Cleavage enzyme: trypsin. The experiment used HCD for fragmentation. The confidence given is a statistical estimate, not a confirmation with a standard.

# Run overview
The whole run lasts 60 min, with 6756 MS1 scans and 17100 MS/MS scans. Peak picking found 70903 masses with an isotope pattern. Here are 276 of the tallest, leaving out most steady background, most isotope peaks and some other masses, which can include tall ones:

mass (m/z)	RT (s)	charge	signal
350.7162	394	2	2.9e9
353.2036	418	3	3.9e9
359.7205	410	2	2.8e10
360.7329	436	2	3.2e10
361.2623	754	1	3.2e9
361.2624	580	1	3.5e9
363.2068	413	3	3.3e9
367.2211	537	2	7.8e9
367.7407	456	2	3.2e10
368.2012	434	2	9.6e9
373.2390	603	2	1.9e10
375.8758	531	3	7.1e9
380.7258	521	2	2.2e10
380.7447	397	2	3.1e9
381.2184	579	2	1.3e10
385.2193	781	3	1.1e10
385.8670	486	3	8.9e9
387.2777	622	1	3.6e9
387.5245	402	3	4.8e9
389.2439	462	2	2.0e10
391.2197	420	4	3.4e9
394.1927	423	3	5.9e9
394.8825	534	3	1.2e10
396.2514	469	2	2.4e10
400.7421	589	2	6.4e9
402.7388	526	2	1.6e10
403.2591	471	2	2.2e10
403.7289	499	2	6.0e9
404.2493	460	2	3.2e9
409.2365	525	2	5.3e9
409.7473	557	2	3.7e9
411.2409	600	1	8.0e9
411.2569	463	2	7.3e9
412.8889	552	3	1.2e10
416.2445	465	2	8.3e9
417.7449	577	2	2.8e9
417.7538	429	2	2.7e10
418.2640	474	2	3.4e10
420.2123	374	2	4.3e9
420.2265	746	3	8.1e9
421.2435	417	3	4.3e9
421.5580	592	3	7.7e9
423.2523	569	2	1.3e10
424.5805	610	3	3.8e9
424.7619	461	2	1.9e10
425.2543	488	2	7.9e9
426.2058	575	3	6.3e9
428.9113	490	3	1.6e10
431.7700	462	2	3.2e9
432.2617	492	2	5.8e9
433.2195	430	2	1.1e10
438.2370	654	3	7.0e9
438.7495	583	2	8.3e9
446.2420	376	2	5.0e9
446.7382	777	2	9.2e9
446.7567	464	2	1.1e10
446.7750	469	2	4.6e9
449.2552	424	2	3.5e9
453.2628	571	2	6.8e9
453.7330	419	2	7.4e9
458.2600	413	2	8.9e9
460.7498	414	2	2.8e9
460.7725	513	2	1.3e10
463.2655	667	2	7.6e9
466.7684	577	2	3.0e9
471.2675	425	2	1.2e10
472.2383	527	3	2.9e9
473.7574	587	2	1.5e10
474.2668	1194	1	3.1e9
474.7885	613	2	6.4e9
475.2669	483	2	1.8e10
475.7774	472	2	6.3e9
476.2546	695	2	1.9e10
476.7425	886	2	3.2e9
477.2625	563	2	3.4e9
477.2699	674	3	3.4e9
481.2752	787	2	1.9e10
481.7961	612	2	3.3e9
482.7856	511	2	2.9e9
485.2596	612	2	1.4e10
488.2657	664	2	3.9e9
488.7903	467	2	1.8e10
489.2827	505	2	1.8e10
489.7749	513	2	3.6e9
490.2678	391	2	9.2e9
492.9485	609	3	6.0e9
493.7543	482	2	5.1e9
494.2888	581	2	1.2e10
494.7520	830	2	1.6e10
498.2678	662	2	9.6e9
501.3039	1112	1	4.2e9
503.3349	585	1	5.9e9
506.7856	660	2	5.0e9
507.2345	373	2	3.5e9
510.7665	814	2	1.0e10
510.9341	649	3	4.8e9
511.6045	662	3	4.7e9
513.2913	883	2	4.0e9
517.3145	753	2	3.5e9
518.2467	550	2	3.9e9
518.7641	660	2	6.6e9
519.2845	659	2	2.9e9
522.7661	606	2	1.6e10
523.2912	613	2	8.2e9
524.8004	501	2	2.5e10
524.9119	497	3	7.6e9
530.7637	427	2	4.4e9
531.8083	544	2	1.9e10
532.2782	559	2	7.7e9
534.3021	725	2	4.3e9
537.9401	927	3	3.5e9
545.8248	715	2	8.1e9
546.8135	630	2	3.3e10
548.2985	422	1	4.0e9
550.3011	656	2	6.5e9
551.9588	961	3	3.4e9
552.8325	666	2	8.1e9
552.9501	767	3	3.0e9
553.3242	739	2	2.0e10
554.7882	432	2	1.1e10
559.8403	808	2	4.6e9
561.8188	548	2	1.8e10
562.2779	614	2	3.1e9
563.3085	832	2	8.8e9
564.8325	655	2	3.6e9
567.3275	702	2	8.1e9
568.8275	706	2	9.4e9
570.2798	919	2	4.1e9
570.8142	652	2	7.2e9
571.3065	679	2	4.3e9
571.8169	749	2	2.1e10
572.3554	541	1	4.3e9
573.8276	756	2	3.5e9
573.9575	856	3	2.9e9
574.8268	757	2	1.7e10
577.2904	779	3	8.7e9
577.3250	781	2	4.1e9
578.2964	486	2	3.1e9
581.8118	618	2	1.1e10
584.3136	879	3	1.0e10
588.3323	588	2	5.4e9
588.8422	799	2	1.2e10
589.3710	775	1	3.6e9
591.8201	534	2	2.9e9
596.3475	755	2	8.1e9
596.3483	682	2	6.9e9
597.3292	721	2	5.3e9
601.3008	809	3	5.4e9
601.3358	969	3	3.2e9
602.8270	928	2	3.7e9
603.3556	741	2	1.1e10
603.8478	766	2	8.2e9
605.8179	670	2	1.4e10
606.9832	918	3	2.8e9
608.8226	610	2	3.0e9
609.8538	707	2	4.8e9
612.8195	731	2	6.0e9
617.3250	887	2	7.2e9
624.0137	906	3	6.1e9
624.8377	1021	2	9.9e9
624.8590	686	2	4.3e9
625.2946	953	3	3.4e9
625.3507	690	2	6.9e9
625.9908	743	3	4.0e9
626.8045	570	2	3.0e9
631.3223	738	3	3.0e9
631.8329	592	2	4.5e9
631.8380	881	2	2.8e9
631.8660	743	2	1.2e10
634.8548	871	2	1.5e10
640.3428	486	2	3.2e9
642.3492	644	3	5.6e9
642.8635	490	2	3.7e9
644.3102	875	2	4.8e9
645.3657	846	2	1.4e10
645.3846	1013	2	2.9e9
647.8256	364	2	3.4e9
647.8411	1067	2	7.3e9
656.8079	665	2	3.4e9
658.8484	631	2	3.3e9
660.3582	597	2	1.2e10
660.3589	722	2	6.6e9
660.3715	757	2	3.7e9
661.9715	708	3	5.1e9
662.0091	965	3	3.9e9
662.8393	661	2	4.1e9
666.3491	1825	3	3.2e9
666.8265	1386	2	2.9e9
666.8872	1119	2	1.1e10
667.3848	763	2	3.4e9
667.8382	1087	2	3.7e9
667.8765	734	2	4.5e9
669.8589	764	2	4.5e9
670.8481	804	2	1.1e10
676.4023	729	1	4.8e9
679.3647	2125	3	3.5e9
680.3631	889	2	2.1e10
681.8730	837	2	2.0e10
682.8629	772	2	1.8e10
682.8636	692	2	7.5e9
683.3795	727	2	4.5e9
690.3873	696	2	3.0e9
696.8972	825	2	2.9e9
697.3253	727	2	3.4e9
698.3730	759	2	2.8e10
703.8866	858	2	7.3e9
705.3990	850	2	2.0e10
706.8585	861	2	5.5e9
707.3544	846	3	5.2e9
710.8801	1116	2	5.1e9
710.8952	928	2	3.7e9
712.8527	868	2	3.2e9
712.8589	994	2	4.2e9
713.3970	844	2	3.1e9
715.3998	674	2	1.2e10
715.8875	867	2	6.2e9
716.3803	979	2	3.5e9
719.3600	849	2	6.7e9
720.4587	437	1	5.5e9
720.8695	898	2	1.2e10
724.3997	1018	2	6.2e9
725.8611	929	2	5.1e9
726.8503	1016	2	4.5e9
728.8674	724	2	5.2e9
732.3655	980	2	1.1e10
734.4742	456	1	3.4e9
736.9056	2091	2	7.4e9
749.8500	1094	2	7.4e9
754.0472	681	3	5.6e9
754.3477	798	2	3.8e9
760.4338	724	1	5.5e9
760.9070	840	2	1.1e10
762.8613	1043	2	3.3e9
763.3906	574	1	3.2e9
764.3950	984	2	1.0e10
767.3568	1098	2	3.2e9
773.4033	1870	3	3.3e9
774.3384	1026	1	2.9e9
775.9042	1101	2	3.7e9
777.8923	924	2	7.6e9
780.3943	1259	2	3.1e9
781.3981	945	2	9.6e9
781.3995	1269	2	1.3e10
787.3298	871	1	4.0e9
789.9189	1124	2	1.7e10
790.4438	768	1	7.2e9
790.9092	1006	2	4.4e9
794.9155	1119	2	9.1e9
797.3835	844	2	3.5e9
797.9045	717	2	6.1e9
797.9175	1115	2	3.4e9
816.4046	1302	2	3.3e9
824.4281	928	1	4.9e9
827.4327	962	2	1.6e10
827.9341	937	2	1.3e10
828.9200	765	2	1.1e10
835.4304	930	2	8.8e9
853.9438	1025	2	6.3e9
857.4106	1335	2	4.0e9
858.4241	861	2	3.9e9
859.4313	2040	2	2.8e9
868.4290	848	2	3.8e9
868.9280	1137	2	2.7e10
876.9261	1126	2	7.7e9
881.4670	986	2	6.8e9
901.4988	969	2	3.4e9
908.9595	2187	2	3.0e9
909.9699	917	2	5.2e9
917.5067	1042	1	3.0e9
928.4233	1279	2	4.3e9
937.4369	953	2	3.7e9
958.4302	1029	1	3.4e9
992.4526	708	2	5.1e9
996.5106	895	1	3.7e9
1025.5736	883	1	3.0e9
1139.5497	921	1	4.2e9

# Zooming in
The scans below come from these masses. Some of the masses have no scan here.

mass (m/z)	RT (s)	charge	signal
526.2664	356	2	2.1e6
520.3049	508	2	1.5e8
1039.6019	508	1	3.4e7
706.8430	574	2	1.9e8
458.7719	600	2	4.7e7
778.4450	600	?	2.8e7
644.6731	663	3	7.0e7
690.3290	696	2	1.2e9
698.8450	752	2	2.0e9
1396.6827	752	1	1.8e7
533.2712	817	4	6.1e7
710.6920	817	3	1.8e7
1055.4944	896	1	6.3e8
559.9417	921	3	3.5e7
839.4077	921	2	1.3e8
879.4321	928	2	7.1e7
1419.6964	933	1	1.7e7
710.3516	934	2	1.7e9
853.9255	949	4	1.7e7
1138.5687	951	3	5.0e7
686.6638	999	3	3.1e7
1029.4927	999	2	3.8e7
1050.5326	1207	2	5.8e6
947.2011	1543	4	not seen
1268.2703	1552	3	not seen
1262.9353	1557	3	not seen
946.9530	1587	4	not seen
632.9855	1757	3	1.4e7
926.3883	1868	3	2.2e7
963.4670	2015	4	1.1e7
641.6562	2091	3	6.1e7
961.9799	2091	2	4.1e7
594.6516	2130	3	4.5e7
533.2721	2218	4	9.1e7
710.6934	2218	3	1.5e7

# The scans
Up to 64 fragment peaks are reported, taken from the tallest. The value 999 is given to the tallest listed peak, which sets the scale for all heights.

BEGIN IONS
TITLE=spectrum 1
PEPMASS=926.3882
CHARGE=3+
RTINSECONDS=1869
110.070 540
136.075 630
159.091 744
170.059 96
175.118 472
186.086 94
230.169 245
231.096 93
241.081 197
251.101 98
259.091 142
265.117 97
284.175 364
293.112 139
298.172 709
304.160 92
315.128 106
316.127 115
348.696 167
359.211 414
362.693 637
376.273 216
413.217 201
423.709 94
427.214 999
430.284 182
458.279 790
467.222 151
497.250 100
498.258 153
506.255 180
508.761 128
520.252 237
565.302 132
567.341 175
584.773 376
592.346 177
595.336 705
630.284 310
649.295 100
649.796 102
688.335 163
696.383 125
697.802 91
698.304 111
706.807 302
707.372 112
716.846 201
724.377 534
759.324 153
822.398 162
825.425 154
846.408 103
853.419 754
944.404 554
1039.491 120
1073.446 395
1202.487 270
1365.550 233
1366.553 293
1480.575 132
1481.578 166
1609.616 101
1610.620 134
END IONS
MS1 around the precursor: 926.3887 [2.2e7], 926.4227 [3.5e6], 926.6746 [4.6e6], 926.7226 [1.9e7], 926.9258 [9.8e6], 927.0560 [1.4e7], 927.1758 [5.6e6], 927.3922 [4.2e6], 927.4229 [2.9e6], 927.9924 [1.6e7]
Suggested sequence: (tmt)-EVHEEWEEDYEEGQEYYER, very high, 99%
Fragment assignments: 175.118 -> y1 | 304.160 -> y2 | 467.222 -> y3 | 630.284 -> y4 | 759.324 -> y5 | 944.404 -> y7 | 1073.446 -> y8 | 1202.487 -> y9 | 1365.550 -> y10 | 1480.575 -> y11 | 1609.616 -> y12 | 359.211 -> b1 | 458.279 -> b2 | 595.336 -> b3 | 298.172 -> b3(2+) | 724.377 -> b4 | 362.693 -> b4(2+) | 853.419 -> b5 | 427.214 -> b5(2+) | 1039.491 -> b6 | 520.252 -> b6(2+) | 584.773 -> b7(2+) | 649.295 -> b8(2+) | 706.807 -> b9(2+) | 697.802 -> b9-H2O(2+) | 430.284 -> a2 | 567.341 -> a3 | 696.383 -> a4 | 825.425 -> a5 | 186.086 -> internal GQ | 231.096 -> internal EE-CO | 241.081 -> internal EE-H2O | 259.091 -> internal EE | 265.117 -> internal YE-CO | 293.112 -> internal YE | 315.128 -> internal EGQ | 316.127 -> internal EW | 110.070 -> immonium H | 136.075 -> immonium Y | 159.091 -> immonium W | 230.169 -> intact tag | 649.796 -> b8(2+)+i | 698.304 -> b9-H2O(2+)+i | 1366.553 -> y10+i | 1481.578 -> y11+i | 1610.620 -> y12+i

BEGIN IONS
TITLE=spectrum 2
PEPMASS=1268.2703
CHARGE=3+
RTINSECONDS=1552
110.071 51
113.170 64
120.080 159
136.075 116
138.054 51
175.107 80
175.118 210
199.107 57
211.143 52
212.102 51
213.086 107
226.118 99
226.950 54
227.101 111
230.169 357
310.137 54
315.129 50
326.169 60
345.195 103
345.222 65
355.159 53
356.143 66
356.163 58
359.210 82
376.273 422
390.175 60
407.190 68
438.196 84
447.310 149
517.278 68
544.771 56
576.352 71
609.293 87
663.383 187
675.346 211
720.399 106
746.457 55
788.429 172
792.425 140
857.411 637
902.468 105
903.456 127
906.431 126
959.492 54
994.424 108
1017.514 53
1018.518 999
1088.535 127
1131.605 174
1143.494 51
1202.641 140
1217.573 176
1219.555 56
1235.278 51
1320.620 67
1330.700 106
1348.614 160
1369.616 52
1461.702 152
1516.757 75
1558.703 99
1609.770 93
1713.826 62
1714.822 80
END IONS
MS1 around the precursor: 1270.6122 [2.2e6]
Suggested sequence: (tmt)-ESAGTLNGEEM(ox)LFQTESSQGEGAALPEESEAK(tmt) via the M+2 peak, very high, 98%
Fragment assignments: 376.273 -> y1 | 447.310 -> y2 | 576.352 -> y3 | 663.383 -> y4 | 792.425 -> y5 | 1018.518 -> y7 | 1131.605 -> y8 | 1202.641 -> y9 | 1330.700 -> y11 | 1516.757 -> y13 | 359.210 -> b1 | 517.278 -> b3 | 675.346 -> b5 | 788.429 -> b6 | 902.468 -> b7 | 959.492 -> b8 | 1088.535 -> b9 | 1217.573 -> b10 | 903.456 -> y6-H2O | 1713.826 -> y15-H2O | 1714.822 -> y15-NH3 | 1348.614 -> y23-NH3(2+) | 199.107 -> internal PE-CO | 211.143 -> internal LP | 227.101 -> internal PE | 315.129 -> internal QGE | 356.143 -> internal PEE | 120.080 -> immonium F | 230.169 -> intact tag

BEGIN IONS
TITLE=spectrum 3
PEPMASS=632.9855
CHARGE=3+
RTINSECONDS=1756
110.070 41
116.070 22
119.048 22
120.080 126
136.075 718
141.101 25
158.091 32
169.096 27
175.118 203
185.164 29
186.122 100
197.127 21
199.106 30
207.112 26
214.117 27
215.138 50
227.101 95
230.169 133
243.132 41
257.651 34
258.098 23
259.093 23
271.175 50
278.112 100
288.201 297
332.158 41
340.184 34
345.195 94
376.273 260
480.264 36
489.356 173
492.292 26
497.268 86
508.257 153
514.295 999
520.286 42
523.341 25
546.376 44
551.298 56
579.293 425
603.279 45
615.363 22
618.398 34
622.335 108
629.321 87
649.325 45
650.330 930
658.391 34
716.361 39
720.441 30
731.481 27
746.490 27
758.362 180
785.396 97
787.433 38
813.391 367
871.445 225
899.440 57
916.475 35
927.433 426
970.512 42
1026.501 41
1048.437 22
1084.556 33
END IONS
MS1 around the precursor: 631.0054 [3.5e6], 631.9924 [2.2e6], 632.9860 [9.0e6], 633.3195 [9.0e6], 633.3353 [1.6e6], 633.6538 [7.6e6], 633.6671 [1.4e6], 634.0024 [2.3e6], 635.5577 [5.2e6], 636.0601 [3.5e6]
Suggested sequence: (tmt)-DYAAYNVLEDPELR, very high, 99%
Fragment assignments: 175.118 -> y1 | 288.201 -> y2 | 514.295 -> y4 | 257.651 -> y4(2+) | 629.321 -> y5 | 758.362 -> y6 | 871.445 -> y7 | 970.512 -> y8 | 1084.556 -> y9 | 345.195 -> b1 | 508.257 -> b2 | 579.293 -> b3 | 650.330 -> b4 | 813.391 -> b5 | 927.433 -> b6 | 1026.501 -> b7 | 158.091 -> y1-NH3 | 271.175 -> y2-NH3 | 497.268 -> y4-NH3 | 480.264 -> a2 | 551.298 -> a3 | 622.335 -> a4 | 785.396 -> a5 | 899.440 -> a6 | 186.122 -> internal NV-CO | 199.106 -> internal PE-CO | 214.117 -> internal NV | 215.138 -> internal LE-CO | 227.101 -> internal PE | 243.132 -> internal LE | 278.112 -> internal YN | 340.184 -> internal PEL | 136.075 -> immonium Y | 230.169 -> intact tag

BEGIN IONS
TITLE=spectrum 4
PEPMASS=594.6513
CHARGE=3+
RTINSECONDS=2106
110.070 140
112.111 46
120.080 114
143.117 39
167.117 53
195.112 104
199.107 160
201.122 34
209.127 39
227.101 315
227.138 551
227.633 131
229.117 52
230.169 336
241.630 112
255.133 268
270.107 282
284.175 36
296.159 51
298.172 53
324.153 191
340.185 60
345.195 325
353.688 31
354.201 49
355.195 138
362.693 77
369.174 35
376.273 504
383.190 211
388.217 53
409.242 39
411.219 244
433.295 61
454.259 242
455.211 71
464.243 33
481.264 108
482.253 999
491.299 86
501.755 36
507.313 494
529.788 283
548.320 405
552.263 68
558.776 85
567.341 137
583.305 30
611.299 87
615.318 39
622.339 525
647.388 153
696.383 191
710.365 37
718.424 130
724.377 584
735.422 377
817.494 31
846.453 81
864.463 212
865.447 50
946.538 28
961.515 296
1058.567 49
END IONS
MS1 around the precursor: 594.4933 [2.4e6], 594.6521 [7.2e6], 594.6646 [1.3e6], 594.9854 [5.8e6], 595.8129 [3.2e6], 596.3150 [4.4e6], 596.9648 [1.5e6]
Suggested sequence: (tmt)-DHLEPPEIDMK(tmt), very high, 99%
Fragment assignments: 376.273 -> y1 | 507.313 -> y2 | 622.339 -> y3 | 735.422 -> y4 | 864.463 -> y5 | 961.515 -> y6 | 481.264 -> y6(2+) | 1058.567 -> y7 | 529.788 -> y7(2+) | 345.195 -> b1 | 482.253 -> b2 | 241.630 -> b2(2+) | 298.172 -> b3(2+) | 724.377 -> b4 | 362.693 -> b4(2+) | 411.219 -> b5(2+) | 846.453 -> y5-H2O | 464.243 -> b2-H2O | 353.688 -> b4-H2O(2+) | 454.259 -> a2 | 567.341 -> a3 | 696.383 -> a4 | 167.117 -> internal PP-CO | 195.112 -> internal PP | 199.107 -> internal EP-CO | 201.122 -> internal ID-CO | 227.101 -> internal EP | 229.117 -> internal ID | 324.153 -> internal EPP | 340.185 -> internal LEP | 455.211 -> internal PEID | 552.263 -> internal PPEID | 110.070 -> immonium H | 230.169 -> intact tag

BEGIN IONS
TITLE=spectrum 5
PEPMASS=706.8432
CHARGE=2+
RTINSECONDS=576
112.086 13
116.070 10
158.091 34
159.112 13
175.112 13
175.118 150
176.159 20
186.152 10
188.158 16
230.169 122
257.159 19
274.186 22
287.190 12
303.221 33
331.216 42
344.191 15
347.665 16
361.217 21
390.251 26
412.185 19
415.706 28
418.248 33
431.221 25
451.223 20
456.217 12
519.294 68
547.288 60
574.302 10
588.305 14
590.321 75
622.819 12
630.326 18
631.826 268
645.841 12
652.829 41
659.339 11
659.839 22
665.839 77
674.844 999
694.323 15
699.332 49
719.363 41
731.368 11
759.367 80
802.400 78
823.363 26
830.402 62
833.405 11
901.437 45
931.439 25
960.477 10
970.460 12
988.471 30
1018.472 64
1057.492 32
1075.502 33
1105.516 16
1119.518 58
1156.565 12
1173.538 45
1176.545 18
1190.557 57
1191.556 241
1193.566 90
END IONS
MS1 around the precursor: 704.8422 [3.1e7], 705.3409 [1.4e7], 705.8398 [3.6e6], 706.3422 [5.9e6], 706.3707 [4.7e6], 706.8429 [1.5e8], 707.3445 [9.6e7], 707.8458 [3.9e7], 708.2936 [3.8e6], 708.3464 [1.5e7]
Suggested sequence: (tmt)-TSEM(ox)EAASSVR, very high, 99%
Fragment assignments: 175.118 -> y1 | 274.186 -> y2 | 361.217 -> y3 | 590.321 -> y6 | 719.363 -> y7 | 331.216 -> b1 | 418.248 -> b2 | 547.288 -> b3 | 694.323 -> b4 | 823.363 -> b5 | 158.091 -> y1-NH3 | 257.159 -> y2-NH3 | 344.191 -> y3-NH3 | 431.221 -> y4-NH3 | 802.400 -> y8-CH4SO | 931.439 -> y9-CH4SO | 1018.472 -> y10-CH4SO | 630.326 -> b4-CH4SO | 759.367 -> b5-CH4SO | 830.402 -> b6-CH4SO | 901.437 -> b7-CH4SO | 988.471 -> b8-CH4SO | 1075.502 -> b9-CH4SO | 303.221 -> a1 | 390.251 -> a2 | 674.844 -> precursor-CH4SO(2+) | 112.086 -> immonium R-NH3 | 230.169 -> intact tag

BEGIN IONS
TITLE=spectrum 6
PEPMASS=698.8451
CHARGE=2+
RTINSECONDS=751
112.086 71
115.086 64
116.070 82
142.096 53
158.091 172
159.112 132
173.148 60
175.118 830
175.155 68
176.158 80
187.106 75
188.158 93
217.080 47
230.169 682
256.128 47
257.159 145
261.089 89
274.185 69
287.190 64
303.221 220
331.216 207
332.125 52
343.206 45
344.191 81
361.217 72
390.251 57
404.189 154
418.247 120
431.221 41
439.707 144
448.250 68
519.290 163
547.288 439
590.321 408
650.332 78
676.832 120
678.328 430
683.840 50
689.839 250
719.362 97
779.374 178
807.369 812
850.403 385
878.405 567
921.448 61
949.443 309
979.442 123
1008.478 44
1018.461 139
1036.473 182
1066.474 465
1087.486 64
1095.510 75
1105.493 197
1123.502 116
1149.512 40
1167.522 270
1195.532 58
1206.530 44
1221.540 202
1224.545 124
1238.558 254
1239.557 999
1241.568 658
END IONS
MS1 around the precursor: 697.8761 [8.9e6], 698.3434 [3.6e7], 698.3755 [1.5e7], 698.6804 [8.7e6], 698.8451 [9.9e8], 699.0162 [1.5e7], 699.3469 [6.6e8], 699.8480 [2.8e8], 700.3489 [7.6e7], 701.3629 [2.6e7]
Relative to scan 5, this peptide measures about 16.00 Da lighter. Shared peaks include that scan's b1, b2, b3, y1, y2, y3, y6 and y7. Shifted by that mass: scan 5's b4 to 678.328, b5 to 807.369.
Suggested sequence: (tmt)-TSEMEAASSVR, very high, 99%
Fragment assignments: 175.118 -> y1 | 274.185 -> y2 | 361.217 -> y3 | 448.250 -> y4 | 590.321 -> y6 | 719.362 -> y7 | 850.403 -> y8 | 979.442 -> y9 | 1066.474 -> y10 | 331.216 -> b1 | 418.247 -> b2 | 547.288 -> b3 | 678.328 -> b4 | 807.369 -> b5 | 878.405 -> b6 | 949.443 -> b7 | 1036.473 -> b8 | 1123.502 -> b9 | 158.091 -> y1-NH3 | 257.159 -> y2-NH3 | 343.206 -> y3-H2O | 344.191 -> y3-NH3 | 431.221 -> y4-NH3 | 1018.461 -> b8-H2O | 1105.493 -> b9-H2O | 303.221 -> a1 | 390.251 -> a2 | 650.332 -> a4 | 779.374 -> a5 | 921.448 -> a7 | 1008.478 -> a8 | 1095.510 -> a9 | 689.839 -> precursor-H2O(2+) | 159.112 -> internal SV-CO | 187.106 -> internal SV | 217.080 -> internal SE | 261.089 -> internal EM | 332.125 -> internal MEA | 112.086 -> immonium R-NH3 | 230.169 -> intact tag

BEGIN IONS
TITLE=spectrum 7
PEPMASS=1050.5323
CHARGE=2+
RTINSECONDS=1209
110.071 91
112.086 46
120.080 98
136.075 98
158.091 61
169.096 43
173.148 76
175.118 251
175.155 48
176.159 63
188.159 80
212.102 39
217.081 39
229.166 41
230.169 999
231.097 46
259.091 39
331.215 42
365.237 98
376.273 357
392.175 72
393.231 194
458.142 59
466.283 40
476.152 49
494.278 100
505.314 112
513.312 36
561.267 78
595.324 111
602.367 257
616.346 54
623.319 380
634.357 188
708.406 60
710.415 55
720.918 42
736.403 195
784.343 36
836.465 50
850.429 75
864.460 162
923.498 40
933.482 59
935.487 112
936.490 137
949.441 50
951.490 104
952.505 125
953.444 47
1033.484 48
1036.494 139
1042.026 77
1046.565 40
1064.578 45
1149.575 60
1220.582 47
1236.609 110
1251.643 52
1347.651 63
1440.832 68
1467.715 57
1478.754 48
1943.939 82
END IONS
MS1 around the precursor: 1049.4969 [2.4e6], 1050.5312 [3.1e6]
Suggested sequence: (tmt)-YTELQSLGETDEEK(tmt), very high, 99%
Fragment assignments: 376.273 -> y1 | 505.314 -> y2 | 634.357 -> y3 | 850.429 -> y5 | 1036.494 -> y7 | 1149.575 -> y8 | 1236.609 -> y9 | 393.231 -> b1 | 494.278 -> b2 | 623.319 -> b3 | 736.403 -> b4 | 864.460 -> b5 | 951.490 -> b6 | 1064.578 -> b7 | 616.346 -> y3-H2O | 1347.651 -> y10-NH3 | 933.482 -> b6-H2O | 1046.565 -> b7-H2O | 365.237 -> a1 | 466.283 -> a2 | 595.324 -> a3 | 708.406 -> a4 | 836.465 -> a5 | 923.498 -> a6 | 1042.026 -> precursor-NH3(2+) | 217.081 -> internal TD | 231.097 -> internal TE | 259.091 -> internal EE | 136.075 -> immonium Y | 230.169 -> intact tag

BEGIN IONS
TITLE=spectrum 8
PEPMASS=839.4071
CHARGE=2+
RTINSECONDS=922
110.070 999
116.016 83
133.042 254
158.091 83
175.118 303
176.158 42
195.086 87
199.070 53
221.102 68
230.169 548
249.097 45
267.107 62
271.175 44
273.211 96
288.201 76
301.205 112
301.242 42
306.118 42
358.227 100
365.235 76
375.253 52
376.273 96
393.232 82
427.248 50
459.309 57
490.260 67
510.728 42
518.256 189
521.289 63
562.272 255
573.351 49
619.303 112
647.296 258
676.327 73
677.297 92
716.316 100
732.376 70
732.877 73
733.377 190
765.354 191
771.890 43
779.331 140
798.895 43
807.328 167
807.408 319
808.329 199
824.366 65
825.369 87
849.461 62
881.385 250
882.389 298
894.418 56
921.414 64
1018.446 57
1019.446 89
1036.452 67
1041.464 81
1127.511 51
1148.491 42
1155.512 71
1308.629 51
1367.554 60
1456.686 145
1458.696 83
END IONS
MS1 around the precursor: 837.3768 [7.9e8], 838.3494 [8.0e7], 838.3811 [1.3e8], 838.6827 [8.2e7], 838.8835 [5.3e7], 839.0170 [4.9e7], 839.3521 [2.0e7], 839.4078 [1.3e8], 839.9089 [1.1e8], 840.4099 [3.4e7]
Suggested sequence: (tmt)-YQEDFENM(ox)K(tmt), high, 90%
Fragment assignments: 376.273 -> y1 | 393.232 -> b1 | 521.289 -> b2 | 765.354 -> b4 | 1041.464 -> b6 | 1155.512 -> b7 | 459.309 -> y2-CH4SO | 573.351 -> y3-CH4SO | 849.461 -> y5-CH4SO | 894.418 -> b5-H2O | 365.235 -> a1 | 1127.511 -> a7 | 807.408 -> precursor-CH4SO(2+) | 230.169 -> intact tag
Apparently also in the isolation window: (tmt)-AGC(cam)EC(cam)LNESDEHGFDNC(cam)LR [z=3] - 175.118 -> y1 | 288.201 -> y2 | 358.227 -> b2 | 518.256 -> b3 | 562.272 -> y4 | 647.296 -> b4 | 677.297 -> y5 | 807.328 -> b5 | 824.366 -> y6 | 881.385 -> y7 | 1018.446 -> y8

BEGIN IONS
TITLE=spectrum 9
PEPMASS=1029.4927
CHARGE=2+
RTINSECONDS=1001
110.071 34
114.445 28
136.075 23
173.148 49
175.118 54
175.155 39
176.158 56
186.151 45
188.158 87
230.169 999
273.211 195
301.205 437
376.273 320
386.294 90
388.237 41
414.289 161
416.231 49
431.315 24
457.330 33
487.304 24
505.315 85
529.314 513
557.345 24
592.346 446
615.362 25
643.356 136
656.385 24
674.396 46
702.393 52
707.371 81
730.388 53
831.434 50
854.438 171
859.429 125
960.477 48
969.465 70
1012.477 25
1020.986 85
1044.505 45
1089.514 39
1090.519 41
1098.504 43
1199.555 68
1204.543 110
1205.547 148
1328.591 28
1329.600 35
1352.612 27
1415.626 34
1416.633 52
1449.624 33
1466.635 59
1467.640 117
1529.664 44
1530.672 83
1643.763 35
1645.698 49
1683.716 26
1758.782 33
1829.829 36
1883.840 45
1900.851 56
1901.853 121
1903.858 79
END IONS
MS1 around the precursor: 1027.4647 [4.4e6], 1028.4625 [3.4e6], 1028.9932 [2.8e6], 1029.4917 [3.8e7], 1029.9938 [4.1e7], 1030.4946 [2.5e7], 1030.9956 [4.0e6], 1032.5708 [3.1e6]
Suggested sequence: (tmt)-AIDNSETEDFDSEK(tmt), very high, 99%
Fragment assignments: 376.273 -> y1 | 505.315 -> y2 | 592.346 -> y3 | 707.371 -> y4 | 854.438 -> y5 | 969.465 -> y6 | 1098.504 -> y7 | 1199.555 -> y8 | 1328.591 -> y9 | 1415.626 -> y10 | 1529.664 -> y11 | 301.205 -> b1 | 414.289 -> b2 | 529.314 -> b3 | 643.356 -> b4 | 730.388 -> b5 | 859.429 -> b6 | 960.477 -> b7 | 1089.514 -> b8 | 1204.543 -> b9 | 1466.635 -> b11 | 487.304 -> y2-H2O | 273.211 -> a1 | 386.294 -> a2 | 615.362 -> a4 | 702.393 -> a5 | 831.434 -> a6 | 1020.986 -> precursor-NH3(2+) | 230.169 -> intact tag | 1090.519 -> b8+i | 1205.547 -> b9+i | 1329.600 -> y9+i | 1416.633 -> y10+i

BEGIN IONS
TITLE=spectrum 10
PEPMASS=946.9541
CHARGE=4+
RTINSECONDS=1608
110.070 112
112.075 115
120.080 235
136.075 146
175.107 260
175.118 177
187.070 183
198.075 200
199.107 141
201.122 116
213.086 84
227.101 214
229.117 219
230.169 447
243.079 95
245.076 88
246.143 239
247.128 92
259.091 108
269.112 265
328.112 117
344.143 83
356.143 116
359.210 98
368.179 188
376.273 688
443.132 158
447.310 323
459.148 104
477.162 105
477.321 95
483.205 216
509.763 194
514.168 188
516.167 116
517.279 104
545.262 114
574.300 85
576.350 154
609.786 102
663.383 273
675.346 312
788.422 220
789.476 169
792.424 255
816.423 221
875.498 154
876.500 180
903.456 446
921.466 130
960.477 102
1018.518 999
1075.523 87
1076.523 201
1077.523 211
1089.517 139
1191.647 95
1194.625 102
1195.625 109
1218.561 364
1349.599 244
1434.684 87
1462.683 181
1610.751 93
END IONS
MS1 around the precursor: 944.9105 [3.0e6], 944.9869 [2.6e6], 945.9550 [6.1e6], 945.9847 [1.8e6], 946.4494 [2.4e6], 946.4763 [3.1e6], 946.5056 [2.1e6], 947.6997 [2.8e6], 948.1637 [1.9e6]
Suggested sequence: (tmt)-ESAGTLNGEEMLFQTESSQGEGAALPEESEAK(tmt), high, 90%
Fragment assignments: 376.273 -> y1 | 447.310 -> y2 | 576.350 -> y3 | 663.383 -> y4 | 792.424 -> y5 | 921.466 -> y6 | 1018.518 -> y7 | 509.763 -> y7(2+) | 359.210 -> b1 | 517.279 -> b3 | 574.300 -> b4 | 675.346 -> b5 | 788.422 -> b6 | 903.456 -> y6-H2O | 356.143 -> internal PEE | 120.080 -> immonium F | 230.169 -> intact tag

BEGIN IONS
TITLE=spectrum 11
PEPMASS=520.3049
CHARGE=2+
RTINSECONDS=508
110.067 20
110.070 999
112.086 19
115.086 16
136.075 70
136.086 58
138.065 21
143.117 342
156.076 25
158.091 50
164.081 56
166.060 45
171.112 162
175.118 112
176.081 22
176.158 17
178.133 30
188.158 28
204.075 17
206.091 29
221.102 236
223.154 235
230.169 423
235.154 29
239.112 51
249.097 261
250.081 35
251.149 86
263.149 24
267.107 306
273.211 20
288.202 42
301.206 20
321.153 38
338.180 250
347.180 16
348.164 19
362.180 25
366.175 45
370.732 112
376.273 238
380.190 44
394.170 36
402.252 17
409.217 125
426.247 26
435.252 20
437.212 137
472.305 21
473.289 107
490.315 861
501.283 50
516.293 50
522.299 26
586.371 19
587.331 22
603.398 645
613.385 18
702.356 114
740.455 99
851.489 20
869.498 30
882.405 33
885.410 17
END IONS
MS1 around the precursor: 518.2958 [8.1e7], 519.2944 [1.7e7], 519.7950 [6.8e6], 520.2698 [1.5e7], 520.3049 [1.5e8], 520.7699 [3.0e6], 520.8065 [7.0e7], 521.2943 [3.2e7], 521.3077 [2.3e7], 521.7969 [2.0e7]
Suggested sequence: AVEHINK(tmt), very high, 98%
Fragment assignments: 376.273 -> y1 | 490.315 -> y2 | 603.398 -> y3 | 740.455 -> y4 | 370.732 -> y4(2+) | 869.498 -> y5 | 435.252 -> y5(2+) | 171.112 -> b2 | 437.212 -> b4 | 472.305 -> y2-H2O | 473.289 -> y2-NH3 | 586.371 -> y3-NH3 | 851.489 -> y5-H2O | 426.247 -> y5-H2O(2+) | 143.117 -> a2 | 409.217 -> a4 | 223.154 -> internal HI-CO | 239.112 -> internal EH-CO | 249.097 -> internal EH-H2O | 251.149 -> internal HI | 267.107 -> internal EH | 348.164 -> internal VEH-H2O | 362.180 -> internal EHI-H2O | 366.175 -> internal VEH | 380.190 -> internal EHI | 110.070 -> immonium H | 230.169 -> intact tag

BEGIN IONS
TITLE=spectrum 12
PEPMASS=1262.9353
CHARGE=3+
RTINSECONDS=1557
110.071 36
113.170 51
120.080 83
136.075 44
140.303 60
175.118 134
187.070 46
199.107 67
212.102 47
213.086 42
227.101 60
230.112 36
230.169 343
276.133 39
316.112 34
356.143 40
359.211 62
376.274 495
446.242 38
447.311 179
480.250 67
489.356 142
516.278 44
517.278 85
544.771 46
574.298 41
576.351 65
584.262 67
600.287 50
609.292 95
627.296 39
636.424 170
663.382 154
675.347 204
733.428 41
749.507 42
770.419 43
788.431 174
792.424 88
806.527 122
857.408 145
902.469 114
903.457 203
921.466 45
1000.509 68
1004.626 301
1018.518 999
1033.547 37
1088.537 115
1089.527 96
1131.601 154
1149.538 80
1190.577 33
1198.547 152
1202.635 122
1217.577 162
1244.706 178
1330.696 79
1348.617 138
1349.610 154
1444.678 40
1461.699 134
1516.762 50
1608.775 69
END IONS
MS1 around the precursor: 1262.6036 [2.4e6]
Suggested sequence: (tmt)-ESAGTLNGEEMLFQTESSQGEGAALPEESEAK(tmt) via the M+2 peak, very high, 98%
Fragment assignments: 376.274 -> y1 | 447.311 -> y2 | 576.351 -> y3 | 663.382 -> y4 | 792.424 -> y5 | 921.466 -> y6 | 1018.518 -> y7 | 1131.601 -> y8 | 1202.635 -> y9 | 1330.696 -> y11 | 1516.762 -> y13 | 359.211 -> b1 | 446.242 -> b2 | 517.278 -> b3 | 574.298 -> b4 | 675.347 -> b5 | 788.431 -> b6 | 902.469 -> b7 | 1088.537 -> b9 | 1217.577 -> b10 | 1348.617 -> b11 | 1461.699 -> b12 | 1608.775 -> b13 | 903.457 -> y6-H2O | 1000.509 -> y7-H2O | 770.419 -> b6-H2O | 1444.678 -> b12-NH3 | 187.070 -> internal GE | 199.107 -> internal PE-CO | 212.102 -> internal QT-H2O | 227.101 -> internal PE | 230.112 -> internal QT | 276.133 -> internal FQ | 316.112 -> internal GEE | 356.143 -> internal PEE | 120.080 -> immonium F | 230.169 -> intact tag | 1349.610 -> b11+i

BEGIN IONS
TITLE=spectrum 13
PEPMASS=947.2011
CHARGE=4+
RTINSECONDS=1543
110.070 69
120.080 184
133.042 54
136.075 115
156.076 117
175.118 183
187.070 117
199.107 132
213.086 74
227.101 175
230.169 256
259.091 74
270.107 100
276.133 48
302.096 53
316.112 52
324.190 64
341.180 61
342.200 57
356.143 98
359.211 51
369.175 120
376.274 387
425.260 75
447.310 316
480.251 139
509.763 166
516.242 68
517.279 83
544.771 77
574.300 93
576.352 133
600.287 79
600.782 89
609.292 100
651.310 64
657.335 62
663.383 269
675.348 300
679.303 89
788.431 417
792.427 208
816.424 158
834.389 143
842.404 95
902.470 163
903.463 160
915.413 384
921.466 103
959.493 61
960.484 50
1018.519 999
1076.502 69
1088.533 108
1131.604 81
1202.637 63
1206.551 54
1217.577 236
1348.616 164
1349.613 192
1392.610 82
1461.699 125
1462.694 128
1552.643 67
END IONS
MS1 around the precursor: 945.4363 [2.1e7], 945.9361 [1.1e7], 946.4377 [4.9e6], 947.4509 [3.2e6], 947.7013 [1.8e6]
Suggested sequence: (tmt)-ESAGTLNGEEMLFQTESSQGEGAALPEESEAK(tmt) via the M+1 peak, high, 95%
Fragment assignments: 376.274 -> y1 | 447.310 -> y2 | 576.352 -> y3 | 663.383 -> y4 | 792.427 -> y5 | 921.466 -> y6 | 1018.519 -> y7 | 509.763 -> y7(2+) | 1131.604 -> y8 | 1202.637 -> y9 | 359.211 -> b1 | 517.279 -> b3 | 574.300 -> b4 | 675.348 -> b5 | 788.431 -> b6 | 902.470 -> b7 | 959.493 -> b8 | 1088.533 -> b9 | 1217.577 -> b10 | 1348.616 -> b11 | 1461.699 -> b12 | 903.463 -> y6-H2O | 657.335 -> b5-H2O | 187.070 -> internal GE | 199.107 -> internal PE-CO | 227.101 -> internal PE | 259.091 -> internal EE | 276.133 -> internal FQ | 316.112 -> internal GEE | 356.143 -> internal PEE | 120.080 -> immonium F | 230.169 -> intact tag | 1349.613 -> b11+i | 1462.694 -> b12+i

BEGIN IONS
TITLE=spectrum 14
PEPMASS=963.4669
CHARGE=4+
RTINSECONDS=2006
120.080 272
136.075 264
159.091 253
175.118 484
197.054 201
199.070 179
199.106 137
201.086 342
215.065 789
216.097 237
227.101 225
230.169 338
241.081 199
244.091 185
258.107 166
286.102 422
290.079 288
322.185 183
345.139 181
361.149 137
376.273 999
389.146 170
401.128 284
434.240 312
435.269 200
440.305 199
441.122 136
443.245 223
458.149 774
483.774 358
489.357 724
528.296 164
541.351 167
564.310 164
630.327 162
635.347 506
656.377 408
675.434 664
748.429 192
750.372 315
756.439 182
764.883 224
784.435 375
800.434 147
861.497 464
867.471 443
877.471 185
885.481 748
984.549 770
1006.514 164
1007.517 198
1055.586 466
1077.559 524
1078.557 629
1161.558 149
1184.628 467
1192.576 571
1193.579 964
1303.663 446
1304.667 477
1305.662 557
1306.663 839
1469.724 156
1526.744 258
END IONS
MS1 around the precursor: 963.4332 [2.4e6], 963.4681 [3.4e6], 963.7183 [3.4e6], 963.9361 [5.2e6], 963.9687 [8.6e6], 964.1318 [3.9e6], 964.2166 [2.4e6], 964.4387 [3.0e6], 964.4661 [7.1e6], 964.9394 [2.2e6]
Suggested sequence: (tmt)-PLTDQTVAESQEAVFEC(cam)EVANPESEGEWLK(tmt), high, 90%
Fragment assignments: 376.273 -> y1 | 489.357 -> y2 | 675.434 -> y3 | 861.497 -> y5 | 1303.663 -> y9 | 440.305 -> b2 | 541.351 -> b3 | 656.377 -> b4 | 784.435 -> b5 | 885.481 -> b6 | 984.549 -> b7 | 1055.586 -> b8 | 1184.628 -> b9 | 867.471 -> b6-H2O | 756.439 -> a5 | 345.139 -> internal TDQ | 389.146 -> internal C(cam)EV | 120.080 -> immonium F | 159.091 -> immonium W | 230.169 -> intact tag | 1304.667 -> y9+i | 1305.662 -> y9+2i | 1306.663 -> y9+3i

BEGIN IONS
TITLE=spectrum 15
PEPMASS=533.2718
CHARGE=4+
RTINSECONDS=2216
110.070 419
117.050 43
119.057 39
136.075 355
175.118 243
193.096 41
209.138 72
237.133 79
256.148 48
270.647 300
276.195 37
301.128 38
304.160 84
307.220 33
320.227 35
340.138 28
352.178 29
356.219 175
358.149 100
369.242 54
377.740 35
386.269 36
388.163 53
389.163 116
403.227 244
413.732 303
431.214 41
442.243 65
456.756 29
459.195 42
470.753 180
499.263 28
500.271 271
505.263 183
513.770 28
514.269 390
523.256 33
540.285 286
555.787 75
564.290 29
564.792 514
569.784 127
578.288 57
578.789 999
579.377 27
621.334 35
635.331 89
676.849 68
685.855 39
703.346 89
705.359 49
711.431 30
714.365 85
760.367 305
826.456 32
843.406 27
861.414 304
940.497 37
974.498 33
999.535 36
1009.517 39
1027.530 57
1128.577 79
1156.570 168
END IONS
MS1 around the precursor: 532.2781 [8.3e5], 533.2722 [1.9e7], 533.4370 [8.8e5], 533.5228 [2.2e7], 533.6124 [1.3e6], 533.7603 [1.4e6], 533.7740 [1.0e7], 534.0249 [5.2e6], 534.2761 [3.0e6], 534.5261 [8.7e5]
Suggested sequence: (tmt)-RPIDDGGSEITGYHVER, very high, 99%
Fragment assignments: 175.118 -> y1 | 304.160 -> y2 | 403.227 -> y3 | 540.285 -> y4 | 270.647 -> y4(2+) | 703.346 -> y5 | 352.178 -> y5(2+) | 760.367 -> y6 | 861.414 -> y7 | 431.214 -> y7(2+) | 974.498 -> y8 | 386.269 -> b1 | 711.431 -> b4 | 356.219 -> b4(2+) | 826.456 -> b5 | 413.732 -> b5(2+) | 442.243 -> b6(2+) | 940.497 -> b7 | 470.753 -> b7(2+) | 1027.530 -> b8 | 514.269 -> b8(2+) | 1156.570 -> b9 | 578.789 -> b9(2+) | 635.331 -> b10(2+) | 685.855 -> b11(2+) | 714.365 -> b12(2+) | 523.256 -> y4-NH3 | 843.406 -> y7-H2O | 579.377 -> b3-NH3 | 1009.517 -> b8-H2O | 505.263 -> b8-H2O(2+) | 569.784 -> b9-H2O(2+) | 676.849 -> b11-H2O(2+) | 705.359 -> b12-H2O(2+) | 999.535 -> a8 | 1128.577 -> a9 | 209.138 -> internal HV-CO | 237.133 -> internal HV | 301.128 -> internal YH | 358.149 -> internal GYH | 459.195 -> internal TGYH | 110.070 -> immonium H | 136.075 -> immonium Y

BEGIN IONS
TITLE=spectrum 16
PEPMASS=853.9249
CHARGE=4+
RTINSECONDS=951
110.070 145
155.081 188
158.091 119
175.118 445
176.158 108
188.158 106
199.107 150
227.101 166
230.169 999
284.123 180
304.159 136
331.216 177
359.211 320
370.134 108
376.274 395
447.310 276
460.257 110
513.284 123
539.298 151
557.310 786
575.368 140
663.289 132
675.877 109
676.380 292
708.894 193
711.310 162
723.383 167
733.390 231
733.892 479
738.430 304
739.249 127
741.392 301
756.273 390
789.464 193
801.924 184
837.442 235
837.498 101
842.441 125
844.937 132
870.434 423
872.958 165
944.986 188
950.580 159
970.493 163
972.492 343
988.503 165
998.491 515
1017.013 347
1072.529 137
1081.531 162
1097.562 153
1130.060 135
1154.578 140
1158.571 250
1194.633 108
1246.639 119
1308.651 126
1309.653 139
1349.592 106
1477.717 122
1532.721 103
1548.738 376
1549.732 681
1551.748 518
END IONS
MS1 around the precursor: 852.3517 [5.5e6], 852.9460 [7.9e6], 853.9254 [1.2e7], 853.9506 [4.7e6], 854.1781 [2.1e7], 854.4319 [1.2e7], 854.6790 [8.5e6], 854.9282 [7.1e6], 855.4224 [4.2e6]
Suggested sequence: (tmt)-EPTPSEQVGPEGSGSAAGESK(tmt)PVLTEEER, very high, 99%
Fragment assignments: 175.118 -> y1 | 304.159 -> y2 | 663.289 -> y5 | 972.492 -> y8 | 708.894 -> y10(2+) | 801.924 -> y12(2+) | 837.442 -> y13(2+) | 872.958 -> y14(2+) | 944.986 -> y16(2+) | 988.503 -> y17(2+) | 1017.013 -> y18(2+) | 1081.531 -> y19(2+) | 1130.060 -> y20(2+) | 1158.571 -> y21(2+) | 359.211 -> b1 | 557.310 -> b3 | 741.392 -> b5 | 870.434 -> b6 | 998.491 -> b7 | 1097.562 -> b8 | 1154.578 -> b9 | 158.091 -> y1-NH3 | 1072.529 -> y19-H2O(2+) | 539.298 -> b3-H2O | 723.383 -> b5-H2O | 331.216 -> a1 | 842.441 -> a6 | 970.493 -> a7 | 155.081 -> internal GP | 199.107 -> internal PT | 227.101 -> internal PE | 284.123 -> internal GPE | 230.169 -> intact tag

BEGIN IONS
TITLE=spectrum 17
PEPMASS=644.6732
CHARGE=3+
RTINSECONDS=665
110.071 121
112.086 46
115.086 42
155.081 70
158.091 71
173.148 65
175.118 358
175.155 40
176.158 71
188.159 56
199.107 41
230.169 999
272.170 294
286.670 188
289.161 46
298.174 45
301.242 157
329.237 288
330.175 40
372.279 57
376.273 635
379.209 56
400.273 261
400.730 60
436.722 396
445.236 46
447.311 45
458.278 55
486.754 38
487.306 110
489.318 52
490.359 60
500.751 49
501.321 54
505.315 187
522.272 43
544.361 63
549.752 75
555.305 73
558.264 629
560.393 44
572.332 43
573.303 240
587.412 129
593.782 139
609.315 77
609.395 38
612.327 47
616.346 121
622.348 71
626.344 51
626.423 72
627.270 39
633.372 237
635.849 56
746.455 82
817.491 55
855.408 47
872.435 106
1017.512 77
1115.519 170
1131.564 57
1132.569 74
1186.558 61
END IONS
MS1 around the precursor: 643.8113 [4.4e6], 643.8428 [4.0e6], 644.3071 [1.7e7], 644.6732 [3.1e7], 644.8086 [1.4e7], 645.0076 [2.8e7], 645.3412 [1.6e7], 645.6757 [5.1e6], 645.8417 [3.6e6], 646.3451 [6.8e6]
Suggested sequence: (tmt)-RADANDQDAIQEK(tmt), very high, 99%
Fragment assignments: 376.273 -> y1 | 505.315 -> y2 | 633.372 -> y3 | 746.455 -> y4 | 817.491 -> y5 | 572.332 -> b3 | 286.670 -> b3(2+) | 379.209 -> b5(2+) | 872.435 -> b6 | 436.722 -> b6(2+) | 500.751 -> b7(2+) | 1115.519 -> b8 | 558.264 -> b8(2+) | 1186.558 -> b9 | 593.782 -> b9(2+) | 487.306 -> y2-H2O | 616.346 -> y3-NH3 | 555.305 -> b3-NH3 | 626.344 -> b4-NH3 | 855.408 -> b6-NH3 | 549.752 -> b8-NH3(2+) | 112.086 -> immonium R-NH3 | 230.169 -> intact tag

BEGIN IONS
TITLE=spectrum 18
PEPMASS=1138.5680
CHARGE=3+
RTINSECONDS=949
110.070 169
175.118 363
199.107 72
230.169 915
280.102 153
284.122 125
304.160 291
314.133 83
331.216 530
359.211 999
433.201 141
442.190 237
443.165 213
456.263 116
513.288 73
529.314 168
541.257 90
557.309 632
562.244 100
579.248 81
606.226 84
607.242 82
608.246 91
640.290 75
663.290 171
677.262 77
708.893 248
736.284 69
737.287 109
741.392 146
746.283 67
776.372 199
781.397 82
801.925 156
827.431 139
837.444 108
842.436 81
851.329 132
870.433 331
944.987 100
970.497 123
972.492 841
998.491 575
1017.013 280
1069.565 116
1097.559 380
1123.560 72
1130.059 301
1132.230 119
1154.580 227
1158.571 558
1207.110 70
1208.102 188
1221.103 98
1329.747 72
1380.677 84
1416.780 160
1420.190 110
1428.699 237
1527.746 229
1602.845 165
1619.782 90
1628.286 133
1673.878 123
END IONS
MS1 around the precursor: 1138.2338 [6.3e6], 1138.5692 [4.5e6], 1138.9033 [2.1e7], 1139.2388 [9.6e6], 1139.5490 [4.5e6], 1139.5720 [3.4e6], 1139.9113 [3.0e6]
Suggested sequence: (tmt)-EPTPSEQVGPEGSGSAAGESK(tmt)PVLTEEER via the M+1 peak, very high, 99%
Fragment assignments: 175.118 -> y1 | 304.160 -> y2 | 433.201 -> y3 | 562.244 -> y4 | 663.290 -> y5 | 776.372 -> y6 | 972.492 -> y8 | 1329.747 -> y9 | 1416.780 -> y10 | 708.893 -> y10(2+) | 1602.845 -> y12 | 801.925 -> y12(2+) | 1673.878 -> y13 | 837.444 -> y13(2+) | 944.987 -> y16(2+) | 1017.013 -> y18(2+) | 1130.059 -> y20(2+) | 1158.571 -> y21(2+) | 1208.102 -> y22(2+) | 1428.699 -> y26(2+) | 1527.746 -> y28(2+) | 359.211 -> b1 | 456.263 -> b2 | 557.309 -> b3 | 741.392 -> b5 | 870.433 -> b6 | 998.491 -> b7 | 1097.559 -> b8 | 1154.580 -> b9 | 1380.677 -> b11 | 1221.103 -> b21(2+) | 1619.782 -> b28(2+) | 1420.190 -> y26-NH3(2+) | 331.216 -> a1 | 529.314 -> a3 | 842.436 -> a6 | 970.497 -> a7 | 1069.565 -> a8 | 1132.230 -> precursor-H2O(3+) | 199.107 -> internal PT | 284.122 -> internal GPE | 314.133 -> internal PSE | 442.190 -> internal PSEQ | 541.257 -> internal PSEQV | 640.290 -> internal PTPSEQ | 230.169 -> intact tag

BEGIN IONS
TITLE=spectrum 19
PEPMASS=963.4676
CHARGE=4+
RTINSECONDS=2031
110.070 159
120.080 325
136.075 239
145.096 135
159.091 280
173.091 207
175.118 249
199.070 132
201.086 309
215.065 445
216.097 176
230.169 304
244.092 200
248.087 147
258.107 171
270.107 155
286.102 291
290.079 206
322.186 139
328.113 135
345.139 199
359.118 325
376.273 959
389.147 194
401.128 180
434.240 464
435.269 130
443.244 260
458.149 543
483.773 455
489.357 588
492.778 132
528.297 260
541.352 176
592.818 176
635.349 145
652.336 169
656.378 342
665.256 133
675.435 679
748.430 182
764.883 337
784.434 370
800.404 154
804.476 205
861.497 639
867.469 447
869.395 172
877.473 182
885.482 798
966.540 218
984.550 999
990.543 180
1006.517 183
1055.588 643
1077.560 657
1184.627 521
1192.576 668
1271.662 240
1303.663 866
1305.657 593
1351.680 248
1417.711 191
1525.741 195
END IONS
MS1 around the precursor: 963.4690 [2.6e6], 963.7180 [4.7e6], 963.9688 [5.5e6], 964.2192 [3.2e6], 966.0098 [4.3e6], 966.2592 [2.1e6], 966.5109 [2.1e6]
The same precursor as scan 14 and at about the same time. Recurring here: that scan's b7, b8, b9, y1, y2, y3, y5 and y9.
Suggested sequence: (tmt)-PLTDQTVAESQEAVFEC(cam)EVANPESEGEWLK(tmt), very high, 99%
Fragment assignments: 376.273 -> y1 | 489.357 -> y2 | 675.435 -> y3 | 804.476 -> y4 | 861.497 -> y5 | 990.543 -> y6 | 1303.663 -> y9 | 652.336 -> y9(2+) | 1417.711 -> y10 | 541.352 -> b3 | 656.378 -> b4 | 784.434 -> b5 | 885.482 -> b6 | 984.550 -> b7 | 1055.588 -> b8 | 1184.627 -> b9 | 1271.662 -> b10 | 867.469 -> b6-H2O | 966.540 -> b7-H2O | 173.091 -> internal AE-CO | 201.086 -> internal AE | 216.097 -> internal SQ | 244.092 -> internal DQ | 258.107 -> internal QE | 290.079 -> internal EC(cam) | 345.139 -> internal TDQ | 389.147 -> internal C(cam)EV | 120.080 -> immonium F | 159.091 -> immonium W | 230.169 -> intact tag

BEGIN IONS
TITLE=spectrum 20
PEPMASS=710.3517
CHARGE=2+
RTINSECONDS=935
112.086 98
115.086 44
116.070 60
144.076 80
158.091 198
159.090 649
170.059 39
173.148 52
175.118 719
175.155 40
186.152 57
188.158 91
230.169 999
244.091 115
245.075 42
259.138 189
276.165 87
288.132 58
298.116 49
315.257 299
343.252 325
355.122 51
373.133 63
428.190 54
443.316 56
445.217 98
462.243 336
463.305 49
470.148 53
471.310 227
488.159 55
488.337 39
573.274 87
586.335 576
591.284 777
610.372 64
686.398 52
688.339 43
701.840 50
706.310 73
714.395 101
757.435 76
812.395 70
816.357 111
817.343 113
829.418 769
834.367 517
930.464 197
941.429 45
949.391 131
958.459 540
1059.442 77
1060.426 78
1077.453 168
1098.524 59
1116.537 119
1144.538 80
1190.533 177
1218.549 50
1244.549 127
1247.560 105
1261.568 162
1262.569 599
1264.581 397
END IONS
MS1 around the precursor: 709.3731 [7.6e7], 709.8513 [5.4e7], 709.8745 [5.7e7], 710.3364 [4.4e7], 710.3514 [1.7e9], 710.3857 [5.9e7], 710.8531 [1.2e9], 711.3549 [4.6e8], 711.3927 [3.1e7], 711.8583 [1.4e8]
Suggested sequence: (tmt)-LQDQDEWTR, very high, 99%
Fragment assignments: 175.118 -> y1 | 276.165 -> y2 | 462.243 -> y3 | 591.284 -> y4 | 706.310 -> y5 | 834.367 -> y6 | 949.391 -> y7 | 1077.453 -> y8 | 343.252 -> b1 | 471.310 -> b2 | 586.335 -> b3 | 714.395 -> b4 | 829.418 -> b5 | 958.459 -> b6 | 1144.538 -> b7 | 158.091 -> y1-NH3 | 259.138 -> y2-NH3 | 445.217 -> y3-NH3 | 573.274 -> y4-H2O | 816.357 -> y6-H2O | 817.343 -> y6-NH3 | 1059.442 -> y8-H2O | 1060.426 -> y8-NH3 | 812.395 -> b5-NH3 | 941.429 -> b6-NH3 | 315.257 -> a1 | 443.316 -> a2 | 686.398 -> a4 | 930.464 -> a6 | 1116.537 -> a7 | 701.840 -> precursor-NH3(2+) | 244.091 -> internal QD | 245.075 -> internal DE | 288.132 -> internal WT | 355.122 -> internal QDE-H2O | 373.133 -> internal QDE | 488.159 -> internal DQDE | 112.086 -> immonium R-NH3 | 159.090 -> immonium W | 230.169 -> intact tag

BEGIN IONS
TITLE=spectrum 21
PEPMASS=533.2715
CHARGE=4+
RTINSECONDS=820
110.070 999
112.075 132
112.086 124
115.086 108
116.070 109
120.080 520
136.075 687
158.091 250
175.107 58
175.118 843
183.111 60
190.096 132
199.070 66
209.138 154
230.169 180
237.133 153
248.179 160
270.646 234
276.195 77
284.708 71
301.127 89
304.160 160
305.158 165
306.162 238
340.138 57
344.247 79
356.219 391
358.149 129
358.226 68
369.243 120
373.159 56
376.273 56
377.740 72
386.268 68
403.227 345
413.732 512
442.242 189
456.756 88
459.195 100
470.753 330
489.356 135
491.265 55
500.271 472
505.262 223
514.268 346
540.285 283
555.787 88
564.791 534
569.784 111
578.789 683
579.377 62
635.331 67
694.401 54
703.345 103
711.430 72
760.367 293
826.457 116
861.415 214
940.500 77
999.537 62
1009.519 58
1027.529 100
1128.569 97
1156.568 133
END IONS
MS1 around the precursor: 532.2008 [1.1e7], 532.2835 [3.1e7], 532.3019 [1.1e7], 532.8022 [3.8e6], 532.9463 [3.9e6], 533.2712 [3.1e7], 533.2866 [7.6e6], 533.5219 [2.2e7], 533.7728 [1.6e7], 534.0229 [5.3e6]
The same precursor as scan 15, but 23 min earlier. Recurring here: that scan's y1, y2, y3, y4, y4(2+), y5, y6 and y7.
Suggested sequence: (tmt)-RPIDDGGSEITGYHVER, very high, 99%
Fragment assignments: 175.118 -> y1 | 304.160 -> y2 | 403.227 -> y3 | 540.285 -> y4 | 270.646 -> y4(2+) | 703.345 -> y5 | 760.367 -> y6 | 861.415 -> y7 | 386.268 -> b1 | 711.430 -> b4 | 356.219 -> b4(2+) | 826.457 -> b5 | 413.732 -> b5(2+) | 442.242 -> b6(2+) | 940.500 -> b7 | 470.753 -> b7(2+) | 1027.529 -> b8 | 514.268 -> b8(2+) | 1156.568 -> b9 | 578.789 -> b9(2+) | 635.331 -> b10(2+) | 158.091 -> y1-NH3 | 579.377 -> b3-NH3 | 694.401 -> b4-NH3 | 1009.519 -> b8-H2O | 505.262 -> b8-H2O(2+) | 569.784 -> b9-H2O(2+) | 999.537 -> a8 | 1128.569 -> a9 | 209.138 -> internal HV-CO | 237.133 -> internal HV | 301.127 -> internal YH | 358.149 -> internal GYH | 459.195 -> internal TGYH | 110.070 -> immonium H | 112.086 -> immonium R-NH3 | 136.075 -> immonium Y | 230.169 -> intact tag

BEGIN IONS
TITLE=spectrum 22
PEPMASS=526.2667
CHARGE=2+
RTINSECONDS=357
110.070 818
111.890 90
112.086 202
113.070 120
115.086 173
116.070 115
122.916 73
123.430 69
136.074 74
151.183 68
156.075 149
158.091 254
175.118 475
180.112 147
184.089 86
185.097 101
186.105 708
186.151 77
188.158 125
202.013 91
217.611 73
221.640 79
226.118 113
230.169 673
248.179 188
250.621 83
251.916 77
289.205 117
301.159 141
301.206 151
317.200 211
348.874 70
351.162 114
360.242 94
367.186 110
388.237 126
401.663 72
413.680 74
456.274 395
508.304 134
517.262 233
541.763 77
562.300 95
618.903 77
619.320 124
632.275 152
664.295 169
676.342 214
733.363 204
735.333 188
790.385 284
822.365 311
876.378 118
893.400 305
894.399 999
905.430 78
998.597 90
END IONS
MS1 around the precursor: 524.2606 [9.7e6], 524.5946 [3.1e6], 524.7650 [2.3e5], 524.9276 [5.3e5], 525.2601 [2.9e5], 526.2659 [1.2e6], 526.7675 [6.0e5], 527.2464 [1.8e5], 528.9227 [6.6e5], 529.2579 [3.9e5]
Suggested sequence: (tmt)-SASSGGGGSR, very high, 99%
Fragment assignments: 175.118 -> y1 | 664.295 -> y8 | 735.333 -> y9 | 317.200 -> b1 | 388.237 -> b2 | 562.300 -> b4 | 619.320 -> b5 | 676.342 -> b6 | 733.363 -> b7 | 790.385 -> b8 | 158.091 -> y1-NH3 | 301.159 -> y3-H2O | 289.205 -> a1 | 360.242 -> a2 | 517.262 -> precursor-H2O(2+) | 112.086 -> immonium R-NH3 | 230.169 -> intact tag

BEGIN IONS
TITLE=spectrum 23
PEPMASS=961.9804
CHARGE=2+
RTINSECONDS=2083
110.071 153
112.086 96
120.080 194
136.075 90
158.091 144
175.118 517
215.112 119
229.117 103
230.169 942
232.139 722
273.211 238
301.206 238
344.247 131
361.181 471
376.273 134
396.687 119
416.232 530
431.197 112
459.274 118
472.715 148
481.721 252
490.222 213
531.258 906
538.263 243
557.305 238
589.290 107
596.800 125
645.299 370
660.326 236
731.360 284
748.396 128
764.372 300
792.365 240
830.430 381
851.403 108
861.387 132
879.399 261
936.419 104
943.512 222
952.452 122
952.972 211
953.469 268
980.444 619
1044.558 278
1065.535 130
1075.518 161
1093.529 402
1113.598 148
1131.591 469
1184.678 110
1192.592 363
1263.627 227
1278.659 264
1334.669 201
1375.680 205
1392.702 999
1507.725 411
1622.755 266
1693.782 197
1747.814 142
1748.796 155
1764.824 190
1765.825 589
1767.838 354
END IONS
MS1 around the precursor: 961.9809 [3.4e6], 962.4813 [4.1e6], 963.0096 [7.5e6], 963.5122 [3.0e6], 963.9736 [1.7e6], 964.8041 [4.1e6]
Suggested sequence: (tmt)-ADDNFSTIVAAVEEGR, very high, 99%
Fragment assignments: 175.118 -> y1 | 232.139 -> y2 | 361.181 -> y3 | 490.222 -> y4 | 589.290 -> y5 | 660.326 -> y6 | 731.360 -> y7 | 830.430 -> y8 | 943.512 -> y9 | 1044.558 -> y10 | 1131.591 -> y11 | 1278.659 -> y12 | 1392.702 -> y13 | 1507.725 -> y14 | 1622.755 -> y15 | 301.206 -> b1 | 416.232 -> b2 | 531.258 -> b3 | 645.299 -> b4 | 792.365 -> b5 | 879.399 -> b6 | 980.444 -> b7 | 1093.529 -> b8 | 1192.592 -> b9 | 1263.627 -> b10 | 1334.669 -> b11 | 158.091 -> y1-NH3 | 215.112 -> y2-NH3 | 1375.680 -> y13-NH3 | 861.387 -> b6-H2O | 1075.518 -> b8-H2O | 273.211 -> a1 | 764.372 -> a5 | 851.403 -> a6 | 952.452 -> a7 | 1065.535 -> a8 | 952.972 -> precursor-H2O(2+) | 953.469 -> precursor-NH3(2+) | 229.117 -> internal VE | 112.086 -> immonium R-NH3 | 120.080 -> immonium F | 230.169 -> intact tag

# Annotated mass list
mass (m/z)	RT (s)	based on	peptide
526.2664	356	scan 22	(tmt)-SASSGGGGSR
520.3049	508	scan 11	AVEHINK(tmt)
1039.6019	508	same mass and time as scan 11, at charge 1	AVEHINK(tmt)
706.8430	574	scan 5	(tmt)-TSEM(ox)EAASSVR
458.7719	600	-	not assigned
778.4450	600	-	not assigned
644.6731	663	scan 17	(tmt)-RADANDQDAIQEK(tmt)
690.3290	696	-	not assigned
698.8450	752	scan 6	(tmt)-TSEMEAASSVR
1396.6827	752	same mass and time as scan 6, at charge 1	(tmt)-TSEMEAASSVR
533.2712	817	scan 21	(tmt)-RPIDDGGSEITGYHVER
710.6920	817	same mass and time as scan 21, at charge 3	(tmt)-RPIDDGGSEITGYHVER
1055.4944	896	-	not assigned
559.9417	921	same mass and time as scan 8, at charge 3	(tmt)-YQEDFENM(ox)K(tmt)
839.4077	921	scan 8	(tmt)-YQEDFENM(ox)K(tmt)
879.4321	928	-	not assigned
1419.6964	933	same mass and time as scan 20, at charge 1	(tmt)-LQDQDEWTR
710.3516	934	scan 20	(tmt)-LQDQDEWTR
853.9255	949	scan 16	(tmt)-EPTPSEQVGPEGSGSAAGESK(tmt)PVLTEEER
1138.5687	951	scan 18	(tmt)-EPTPSEQVGPEGSGSAAGESK(tmt)PVLTEEER via the M+1 peak
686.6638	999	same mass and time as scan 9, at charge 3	(tmt)-AIDNSETEDFDSEK(tmt)
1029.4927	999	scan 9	(tmt)-AIDNSETEDFDSEK(tmt)
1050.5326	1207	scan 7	(tmt)-YTELQSLGETDEEK(tmt)
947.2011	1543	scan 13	(tmt)-ESAGTLNGEEMLFQTESSQGEGAALPEESEAK(tmt) via the M+1 peak
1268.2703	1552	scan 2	(tmt)-ESAGTLNGEEM(ox)LFQTESSQGEGAALPEESEAK(tmt) via the M+2 peak
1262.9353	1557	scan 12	(tmt)-ESAGTLNGEEMLFQTESSQGEGAALPEESEAK(tmt) via the M+2 peak
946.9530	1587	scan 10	(tmt)-ESAGTLNGEEMLFQTESSQGEGAALPEESEAK(tmt)
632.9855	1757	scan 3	(tmt)-DYAAYNVLEDPELR
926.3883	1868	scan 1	(tmt)-EVHEEWEEDYEEGQEYYER
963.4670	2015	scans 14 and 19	(tmt)-PLTDQTVAESQEAVFEC(cam)EVANPESEGEWLK(tmt)
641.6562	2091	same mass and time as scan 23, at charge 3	(tmt)-ADDNFSTIVAAVEEGR
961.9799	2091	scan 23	(tmt)-ADDNFSTIVAAVEEGR
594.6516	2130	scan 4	(tmt)-DHLEPPEIDMK(tmt)
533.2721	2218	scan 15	(tmt)-RPIDDGGSEITGYHVER
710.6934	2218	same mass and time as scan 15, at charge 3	(tmt)-RPIDDGGSEITGYHVER